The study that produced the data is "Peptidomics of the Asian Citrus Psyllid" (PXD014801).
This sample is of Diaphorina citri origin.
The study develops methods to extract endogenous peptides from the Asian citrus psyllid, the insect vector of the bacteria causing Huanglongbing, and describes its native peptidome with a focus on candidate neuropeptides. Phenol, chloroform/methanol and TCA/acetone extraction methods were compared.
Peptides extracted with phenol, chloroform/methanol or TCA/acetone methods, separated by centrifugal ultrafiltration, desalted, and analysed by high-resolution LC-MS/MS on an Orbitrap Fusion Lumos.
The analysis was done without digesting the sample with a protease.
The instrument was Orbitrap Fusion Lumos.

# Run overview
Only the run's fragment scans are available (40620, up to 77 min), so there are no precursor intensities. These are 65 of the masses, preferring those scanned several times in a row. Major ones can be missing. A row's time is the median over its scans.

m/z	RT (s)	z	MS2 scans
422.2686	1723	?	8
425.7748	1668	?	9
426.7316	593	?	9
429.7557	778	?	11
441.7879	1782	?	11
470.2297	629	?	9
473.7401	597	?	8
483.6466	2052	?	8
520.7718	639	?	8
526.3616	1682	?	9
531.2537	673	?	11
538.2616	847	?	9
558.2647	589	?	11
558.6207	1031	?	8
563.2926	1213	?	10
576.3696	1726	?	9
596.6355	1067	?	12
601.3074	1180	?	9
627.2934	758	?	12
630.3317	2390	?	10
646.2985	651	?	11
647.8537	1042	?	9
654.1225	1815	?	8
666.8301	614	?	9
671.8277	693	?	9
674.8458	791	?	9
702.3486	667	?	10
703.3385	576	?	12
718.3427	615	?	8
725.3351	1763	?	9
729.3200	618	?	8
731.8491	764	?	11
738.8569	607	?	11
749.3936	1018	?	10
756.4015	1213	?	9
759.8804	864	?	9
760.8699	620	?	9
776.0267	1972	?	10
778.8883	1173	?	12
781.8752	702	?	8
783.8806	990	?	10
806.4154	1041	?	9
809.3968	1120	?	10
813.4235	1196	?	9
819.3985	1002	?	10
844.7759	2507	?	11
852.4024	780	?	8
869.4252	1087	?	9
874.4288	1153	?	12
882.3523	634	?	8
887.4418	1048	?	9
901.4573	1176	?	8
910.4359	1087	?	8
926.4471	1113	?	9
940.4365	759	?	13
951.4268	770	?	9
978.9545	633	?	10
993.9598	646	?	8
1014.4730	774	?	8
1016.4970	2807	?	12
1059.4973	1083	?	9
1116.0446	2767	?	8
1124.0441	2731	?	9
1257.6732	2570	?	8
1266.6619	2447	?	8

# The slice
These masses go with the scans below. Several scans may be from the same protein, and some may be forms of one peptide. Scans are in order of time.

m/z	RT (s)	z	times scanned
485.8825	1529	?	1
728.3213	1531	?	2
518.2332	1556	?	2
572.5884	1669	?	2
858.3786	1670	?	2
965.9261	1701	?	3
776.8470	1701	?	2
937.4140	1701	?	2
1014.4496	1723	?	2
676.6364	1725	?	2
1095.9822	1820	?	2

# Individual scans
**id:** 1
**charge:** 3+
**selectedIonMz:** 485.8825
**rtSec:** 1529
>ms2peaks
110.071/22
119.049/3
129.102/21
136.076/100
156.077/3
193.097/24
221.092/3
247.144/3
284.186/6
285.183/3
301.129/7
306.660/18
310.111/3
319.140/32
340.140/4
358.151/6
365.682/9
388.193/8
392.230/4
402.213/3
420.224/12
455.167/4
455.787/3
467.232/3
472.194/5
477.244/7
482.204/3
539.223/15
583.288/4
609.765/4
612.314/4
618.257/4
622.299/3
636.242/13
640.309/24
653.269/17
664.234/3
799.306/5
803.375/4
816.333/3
Call: GYKAGYYNGYHY
Conf.: 0.99
Identified fragments: {"imm(H)": 110.07, "imm(Y)": 136.08, "a2": 193.10, "b2": 221.09, "y2-H2O": 301.13, "y2": 319.14, "int GYH": 358.15, "a4": 392.23, "b4-H2O": 402.21, "b4": 420.22, "int NGYH": 472.19, "b5": 477.24, "y3": 482.20, "y4": 539.22, "y10-NH3 2+": 609.77, "a6": 612.31, "b6-H2O": 622.30, "y5-NH3": 636.24, "b6": 640.31, "y5": 653.27, "y6-NH3": 799.31, "b7": 803.38, "y6": 816.33}

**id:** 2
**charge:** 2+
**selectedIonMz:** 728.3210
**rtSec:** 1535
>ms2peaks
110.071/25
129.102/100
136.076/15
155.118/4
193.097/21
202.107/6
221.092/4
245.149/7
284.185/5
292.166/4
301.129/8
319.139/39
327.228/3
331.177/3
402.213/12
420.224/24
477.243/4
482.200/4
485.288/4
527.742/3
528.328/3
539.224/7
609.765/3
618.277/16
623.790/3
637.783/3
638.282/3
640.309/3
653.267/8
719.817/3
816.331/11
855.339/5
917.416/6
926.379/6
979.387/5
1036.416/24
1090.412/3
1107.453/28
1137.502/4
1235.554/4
Same neutral mass as scan 1, at another charge and at about the same time. Shared peaks include scan 1's b4, b5, b6, y2, y3, y4, y5 and y6.
Call: GYKAGYYNGYHY
Conf.: 0.99
Identified fragments: {"imm(H)": 110.07, "imm(Y)": 136.08, "a2": 193.10, "b2": 221.09, "int YK": 292.17, "y2-H2O": 301.13, "y2": 319.14, "b3-H2O": 331.18, "b4-H2O": 402.21, "b4": 420.22, "b5": 477.24, "y3": 482.20, "y4": 539.22, "y10-NH3 2+": 609.77, "y10 2+": 618.28, "b11 2+": 637.78, "b11 2+ isotope": 638.28, "b6": 640.31, "y5": 653.27, "y6": 816.33, "b8": 917.42, "y7": 979.39, "y8": 1036.42, "y9": 1107.45, "b10": 1137.50, "y10": 1235.55}

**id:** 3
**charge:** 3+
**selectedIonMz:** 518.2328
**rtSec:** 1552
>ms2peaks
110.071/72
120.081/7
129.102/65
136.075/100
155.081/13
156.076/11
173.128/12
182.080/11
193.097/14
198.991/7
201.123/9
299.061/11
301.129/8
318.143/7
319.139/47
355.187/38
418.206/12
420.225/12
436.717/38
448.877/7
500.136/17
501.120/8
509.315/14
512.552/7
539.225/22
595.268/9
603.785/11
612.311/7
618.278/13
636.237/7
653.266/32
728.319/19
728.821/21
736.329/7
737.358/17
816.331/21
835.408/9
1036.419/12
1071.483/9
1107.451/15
Compared with scan 2, the neutral mass is about 97.05 Da heavier. Shared peaks include that scan's y2, y4, y5, y6, y8, y9 and y10 2+. Moved by the same mass: scan 2's b2 to 318.14 (b3 here), b6 to 737.36 (b7 here).
Call: PGYKAGYYNGYHY
Conf.: 0.99
Identified fragments: {"imm(H)": 110.07, "imm(Y)": 136.08, "b2": 155.08, "y1": 182.08, "y2-H2O": 301.13, "b3": 318.14, "y2": 319.14, "int GYKA": 420.23, "precursor-NH3 3+": 512.55, "y4": 539.23, "y10 2+": 618.28, "y5-NH3": 636.24, "y5": 653.27, "y12 2+": 728.32, "y12 2+ isotope": 728.82, "b7": 737.36, "y6": 816.33, "y8": 1036.42, "b10": 1071.48, "y9": 1107.45}

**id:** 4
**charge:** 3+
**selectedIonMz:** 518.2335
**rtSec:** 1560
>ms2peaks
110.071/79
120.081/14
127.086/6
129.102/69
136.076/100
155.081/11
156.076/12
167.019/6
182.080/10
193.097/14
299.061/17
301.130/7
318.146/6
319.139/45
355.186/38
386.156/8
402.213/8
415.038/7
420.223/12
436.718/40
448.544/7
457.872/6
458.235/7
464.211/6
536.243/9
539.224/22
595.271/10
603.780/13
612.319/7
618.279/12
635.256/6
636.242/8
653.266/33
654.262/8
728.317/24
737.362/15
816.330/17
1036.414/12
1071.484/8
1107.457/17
Same precursor as scan 3 and at about the same time. The peaks in common include scan 3's y2, y4, y5, y6, y8, y9, y10 2+ and y12 2+.
Call: PGYKAGYYNGYHY
Conf.: 0.99
Identified fragments: {"imm(H)": 110.07, "a2": 127.09, "imm(Y)": 136.08, "b2": 155.08, "y1": 182.08, "y2-H2O": 301.13, "b3": 318.15, "y2": 319.14, "int GYKA": 420.22, "b10 2+": 536.24, "y4": 539.22, "y10 2+": 618.28, "y5-NH3": 636.24, "y5": 653.27, "y12 2+": 728.32, "b7": 737.36, "y6": 816.33, "y8": 1036.41, "b10": 1071.48, "y9": 1107.46}

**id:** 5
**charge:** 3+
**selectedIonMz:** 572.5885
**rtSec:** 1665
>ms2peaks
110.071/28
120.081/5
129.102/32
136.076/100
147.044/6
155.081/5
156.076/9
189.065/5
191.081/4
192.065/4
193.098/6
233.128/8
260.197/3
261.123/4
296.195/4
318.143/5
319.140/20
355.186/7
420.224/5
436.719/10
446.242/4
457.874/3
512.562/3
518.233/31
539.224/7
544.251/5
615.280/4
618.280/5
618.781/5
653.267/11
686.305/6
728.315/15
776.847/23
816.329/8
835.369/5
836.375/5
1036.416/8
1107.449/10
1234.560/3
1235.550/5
Against scan 4, the neutral mass is about 163.06 Da heavier. Recurring here: that scan's y2, y4, y5, y6, y8, y9, y10 2+ and y12 2+. Moved by the same mass: scan 4's b2 to 318.14 (b3 here), b10 to 1234.56 (b11 here).
Call: YPGYKAGYYNGYHY
Conf.: 0.99
Identified fragments: {"imm(H)": 110.07, "imm(Y)": 136.08, "int PG": 155.08, "a2": 233.13, "b2": 261.12, "b3": 318.14, "y2": 319.14, "int GYKA": 420.22, "int PGYK": 446.24, "y13 3+": 518.23, "y4": 539.22, "y10 2+": 618.28, "y10 2+ isotope": 618.78, "y5": 653.27, "y12 2+": 728.32, "y13 2+": 776.85, "y6": 816.33, "y8": 1036.42, "y9": 1107.45, "b11": 1234.56, "y10": 1235.55}

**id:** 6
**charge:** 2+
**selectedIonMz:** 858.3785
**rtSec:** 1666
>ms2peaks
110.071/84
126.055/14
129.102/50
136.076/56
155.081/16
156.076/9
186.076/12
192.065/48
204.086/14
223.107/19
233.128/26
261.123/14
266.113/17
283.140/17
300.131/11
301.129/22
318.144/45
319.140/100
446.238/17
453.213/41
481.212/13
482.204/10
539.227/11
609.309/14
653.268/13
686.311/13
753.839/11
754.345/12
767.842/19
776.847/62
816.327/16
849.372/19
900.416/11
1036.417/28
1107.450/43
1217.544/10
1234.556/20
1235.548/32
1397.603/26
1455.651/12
Same neutral mass as scan 5, at another charge and at about the same time. Recurring here: that scan's y2, y4, y5, y6, y8, y9, y10 and y13 2+.
Call: YPGYKAGYYNGYHY
Conf.: 0.99
Identified fragments: {"imm(H)": 110.07, "imm(Y)": 136.08, "int PG": 155.08, "a2": 233.13, "b2": 261.12, "b3-H2O": 300.13, "y2-H2O": 301.13, "b3": 318.14, "y2": 319.14, "int PGYK": 446.24, "a4": 453.21, "b4": 481.21, "y3": 482.20, "y4": 539.23, "b5": 609.31, "y5": 653.27, "b13 2+": 767.84, "y13 2+": 776.85, "y6": 816.33, "precursor-H2O 2+": 849.37, "b8": 900.42, "y8": 1036.42, "y9": 1107.45, "b11-NH3": 1217.54, "b11": 1234.56, "y10": 1235.55, "b12": 1397.60, "y12": 1455.65}

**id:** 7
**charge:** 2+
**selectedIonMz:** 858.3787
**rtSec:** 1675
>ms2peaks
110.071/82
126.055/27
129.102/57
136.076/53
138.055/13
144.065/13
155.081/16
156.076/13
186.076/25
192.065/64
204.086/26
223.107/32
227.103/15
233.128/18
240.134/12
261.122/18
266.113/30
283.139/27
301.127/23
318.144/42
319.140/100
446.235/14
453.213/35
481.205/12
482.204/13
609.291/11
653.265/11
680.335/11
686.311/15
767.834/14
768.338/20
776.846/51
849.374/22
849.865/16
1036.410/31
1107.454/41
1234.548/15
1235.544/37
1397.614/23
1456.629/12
The same precursor as scan 6 and at about the same time. Recurring here: that scan's b13 2+, y2, y3, y5, y8, y9, y10 and y13 2+.
Call: YPGYKAGYYNGYHY
Conf.: 0.99
Identified fragments: {"imm(H)": 110.07, "imm(Y)": 136.08, "int PG": 155.08, "a2": 233.13, "b2": 261.12, "y2-H2O": 301.13, "b3": 318.14, "y2": 319.14, "int PGYK": 446.24, "a4": 453.21, "b4": 481.21, "y3": 482.20, "b5": 609.29, "y5": 653.27, "b6": 680.34, "b13 2+": 767.83, "y13-NH3 2+": 768.34, "y13 2+": 776.85, "precursor-H2O 2+": 849.37, "precursor-NH3 2+": 849.87, "y8": 1036.41, "y9": 1107.45, "b11": 1234.55, "y10": 1235.54, "b12": 1397.61}

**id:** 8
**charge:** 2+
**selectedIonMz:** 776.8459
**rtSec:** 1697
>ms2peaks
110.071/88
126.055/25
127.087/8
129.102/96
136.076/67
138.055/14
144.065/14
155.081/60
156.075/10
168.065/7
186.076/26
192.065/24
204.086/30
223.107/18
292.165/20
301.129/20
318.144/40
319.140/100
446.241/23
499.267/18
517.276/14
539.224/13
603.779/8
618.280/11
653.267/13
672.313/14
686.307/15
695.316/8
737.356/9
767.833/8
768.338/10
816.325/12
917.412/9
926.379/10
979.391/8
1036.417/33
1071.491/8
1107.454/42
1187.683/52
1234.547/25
The same neutral mass as scan 3, at another charge, but 2 min later. Shared peaks include that scan's b10, y2, y4, y5, y6, y8, y9 and y10 2+.
Call: PGYKAGYYNGYHY
Conf.: 0.99
Identified fragments: {"imm(H)": 110.07, "a2": 127.09, "imm(Y)": 136.08, "b2": 155.08, "int YK": 292.17, "y2-H2O": 301.13, "b3": 318.14, "y2": 319.14, "b4": 446.24, "b5-H2O": 499.27, "b5": 517.28, "y4": 539.22, "y10 2+": 618.28, "y5": 653.27, "b12 2+": 686.31, "b7": 737.36, "precursor-H2O 2+": 767.83, "precursor-NH3 2+": 768.34, "y6": 816.33, "y7": 979.39, "y8": 1036.42, "b10": 1071.49, "y9": 1107.45, "b11": 1234.55}

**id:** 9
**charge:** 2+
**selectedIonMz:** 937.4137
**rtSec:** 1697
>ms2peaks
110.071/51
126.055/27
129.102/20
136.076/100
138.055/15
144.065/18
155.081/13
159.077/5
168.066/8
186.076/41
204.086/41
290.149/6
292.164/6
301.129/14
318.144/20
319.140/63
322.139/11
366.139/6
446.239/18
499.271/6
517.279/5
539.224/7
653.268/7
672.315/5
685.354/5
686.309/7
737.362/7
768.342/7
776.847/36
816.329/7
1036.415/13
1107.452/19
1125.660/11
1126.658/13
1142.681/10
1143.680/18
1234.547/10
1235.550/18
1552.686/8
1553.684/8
Relative to scan 5, this peptide measures about 158.07 Da heavier. The peaks in common include scan 5's y2, y4, y5, y6, y8, y9, y10 and y13 2+.
Call: TGYPGYKAGYYNGYHY
Conf.: 0.99
Identified fragments: {"imm(H)": 110.07, "imm(Y)": 136.08, "int PG": 155.08, "b2": 159.08, "int YK": 292.16, "y2-H2O": 301.13, "int GYP": 318.14, "y2": 319.14, "b3": 322.14, "int PGYK": 446.24, "int PGYKA": 517.28, "y4": 539.22, "y5": 653.27, "y13 2+": 776.85, "y6": 816.33, "y8": 1036.42, "y9": 1107.45, "y10": 1235.55, "y13": 1552.69, "y13 isotope": 1553.68}

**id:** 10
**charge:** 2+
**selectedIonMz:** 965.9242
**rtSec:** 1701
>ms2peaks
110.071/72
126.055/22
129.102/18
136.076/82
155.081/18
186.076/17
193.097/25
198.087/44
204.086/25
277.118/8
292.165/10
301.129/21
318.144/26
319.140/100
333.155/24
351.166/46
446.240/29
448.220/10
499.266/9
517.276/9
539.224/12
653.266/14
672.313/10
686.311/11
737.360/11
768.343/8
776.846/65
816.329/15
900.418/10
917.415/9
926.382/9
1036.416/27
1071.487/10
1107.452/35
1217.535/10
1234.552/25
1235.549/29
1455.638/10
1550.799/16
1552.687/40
Relative to scan 9, this peptide measures about 57.02 Da heavier. Shared peaks include scan 9's y4, y5, y6, y8, y9, y10, y13 and y13 2+.
Call: GTGYPGYKAGYYNGYHY
Conf.: 0.99
Identified fragments: {"imm(H)": 110.07, "imm(Y)": 136.08, "int PG": 155.08, "b3-H2O": 198.09, "int YK": 292.17, "y2-H2O": 301.13, "int GYP": 318.14, "y2": 319.14, "int PGYK": 446.24, "b9 2+": 448.22, "int PGYKA": 517.28, "y4": 539.22, "y5": 653.27, "y13 2+": 776.85, "y6": 816.33, "y8": 1036.42, "y9": 1107.45, "y10": 1235.55, "y12": 1455.64, "y13": 1552.69}

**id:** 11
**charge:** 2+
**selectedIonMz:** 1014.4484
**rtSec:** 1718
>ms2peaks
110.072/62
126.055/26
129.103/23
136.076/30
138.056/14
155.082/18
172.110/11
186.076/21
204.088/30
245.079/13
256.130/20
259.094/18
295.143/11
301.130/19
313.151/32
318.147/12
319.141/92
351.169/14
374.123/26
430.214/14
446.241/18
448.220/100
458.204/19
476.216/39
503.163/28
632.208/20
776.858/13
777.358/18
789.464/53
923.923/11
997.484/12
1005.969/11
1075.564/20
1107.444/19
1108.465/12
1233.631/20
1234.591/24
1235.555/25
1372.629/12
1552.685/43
Against scan 10, the neutral mass is about 97.05 Da heavier. The peaks in common include scan 10's y2, y9, y10 and y13.
Call: PGTGYPGYKAGYYNGYHY
Conf.: 0.90
Identified fragments: {"imm(H)": 110.07, "imm(Y)": 136.08, "b2": 155.08, "b3": 256.13, "b4-H2O": 295.14, "y2-H2O": 301.13, "b4": 313.15, "int GYP": 318.15, "y2": 319.14, "int PGYK": 446.24, "a5": 448.22, "b5-H2O": 458.20, "b5": 476.22, "b17 2+": 923.92, "y9": 1107.44, "y10": 1235.56, "y13": 1552.69}

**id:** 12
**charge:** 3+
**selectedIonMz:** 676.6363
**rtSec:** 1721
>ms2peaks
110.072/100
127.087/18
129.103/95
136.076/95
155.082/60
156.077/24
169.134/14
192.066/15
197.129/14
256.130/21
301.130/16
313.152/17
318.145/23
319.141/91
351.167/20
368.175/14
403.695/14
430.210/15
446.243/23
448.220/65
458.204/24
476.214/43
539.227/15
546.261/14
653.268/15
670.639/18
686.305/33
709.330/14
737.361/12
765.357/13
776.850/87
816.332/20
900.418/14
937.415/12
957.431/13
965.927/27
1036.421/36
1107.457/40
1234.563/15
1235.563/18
The same neutral mass as scan 11, at another charge and at about the same time. The peaks in common include that scan's b2, b3, b4, b5, y2 and y9.
Call: PGTGYPGYKAGYYNGYHY
Conf.: 0.99
Identified fragments: {"imm(H)": 110.07, "a2": 127.09, "imm(Y)": 136.08, "b2": 155.08, "b3": 256.13, "y2-H2O": 301.13, "b4": 313.15, "int GYP": 318.15, "y2": 319.14, "int PGYK": 446.24, "a5": 448.22, "b5-H2O": 458.20, "b5": 476.21, "y4": 539.23, "y5": 653.27, "precursor-H2O 3+": 670.64, "y13 2+": 776.85, "y6": 816.33, "y16 2+": 937.42, "y17 2+": 965.93, "y8": 1036.42, "y9": 1107.46}

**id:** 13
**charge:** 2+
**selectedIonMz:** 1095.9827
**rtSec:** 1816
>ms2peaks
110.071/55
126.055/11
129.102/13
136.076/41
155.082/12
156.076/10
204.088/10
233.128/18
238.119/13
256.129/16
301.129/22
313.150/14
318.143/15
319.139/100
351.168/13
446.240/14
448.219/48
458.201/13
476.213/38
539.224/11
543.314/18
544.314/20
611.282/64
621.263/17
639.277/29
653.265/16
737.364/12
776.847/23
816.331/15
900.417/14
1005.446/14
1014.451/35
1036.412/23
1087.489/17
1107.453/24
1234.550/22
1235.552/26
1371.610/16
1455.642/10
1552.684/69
Compared with scan 12, the neutral mass is about 163.06 Da heavier. The peaks in common include that scan's y2, y4, y5, y6, y8, y9 and y13 2+. Shifted by that mass: that scan's b2 to 318.14 (b3 here), b4 to 476.21 (b5 here), b5 to 639.28 (b6 here).
Call: YPGTGYPGYKAGYYNGYHY
Conf.: 0.99
Identified fragments: {"imm(H)": 110.07, "imm(Y)": 136.08, "int PG": 155.08, "a2": 233.13, "int PGT-H2O": 238.12, "int PGT": 256.13, "y2-H2O": 301.13, "int PGTG": 313.15, "b3": 318.14, "y2": 319.14, "int PGYK": 446.24, "a5": 448.22, "b5-H2O": 458.20, "b5": 476.21, "y4": 539.22, "a6": 611.28, "b6-H2O": 621.26, "b6": 639.28, "y5": 653.27, "y13 2+": 776.85, "y6": 816.33, "b18 2+": 1005.45, "y18 2+": 1014.45, "y8": 1036.41, "y9": 1107.45, "y10": 1235.55, "y12": 1455.64, "y13": 1552.68}

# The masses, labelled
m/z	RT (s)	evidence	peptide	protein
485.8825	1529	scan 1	GYKAGYYNGYHY	Prisilkin-39-like (A0A1S3DIT0)
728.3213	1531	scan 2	GYKAGYYNGYHY	Prisilkin-39-like (A0A1S3DIT0)
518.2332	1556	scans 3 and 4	PGYKAGYYNGYHY	Prisilkin-39-like (A0A1S3DIT0)
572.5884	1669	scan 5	YPGYKAGYYNGYHY	Prisilkin-39-like (A0A1S3DIT0)
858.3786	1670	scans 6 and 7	YPGYKAGYYNGYHY	Prisilkin-39-like (A0A1S3DIT0)
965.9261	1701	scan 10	GTGYPGYKAGYYNGYHY	Prisilkin-39-like (A0A1S3DIT0)
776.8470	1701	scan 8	PGYKAGYYNGYHY	Prisilkin-39-like (A0A1S3DIT0)
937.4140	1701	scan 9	TGYPGYKAGYYNGYHY	Prisilkin-39-like (A0A1S3DIT0)
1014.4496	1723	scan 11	PGTGYPGYKAGYYNGYHY	Prisilkin-39-like (A0A1S3DIT0)
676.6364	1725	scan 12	PGTGYPGYKAGYYNGYHY	Prisilkin-39-like (A0A1S3DIT0)
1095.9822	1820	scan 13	YPGTGYPGYKAGYYNGYHY	Prisilkin-39-like (A0A1S3DIT0)

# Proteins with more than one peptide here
- Scans 1, 2, 3, 4, 5, 6, 7, 8, 9, 10, 11, 12 and 13: 7 peptides of Prisilkin-39-like (LOC103518540, A0A1S3DIT0). These scans cover residues 149-167 of its 167 residues.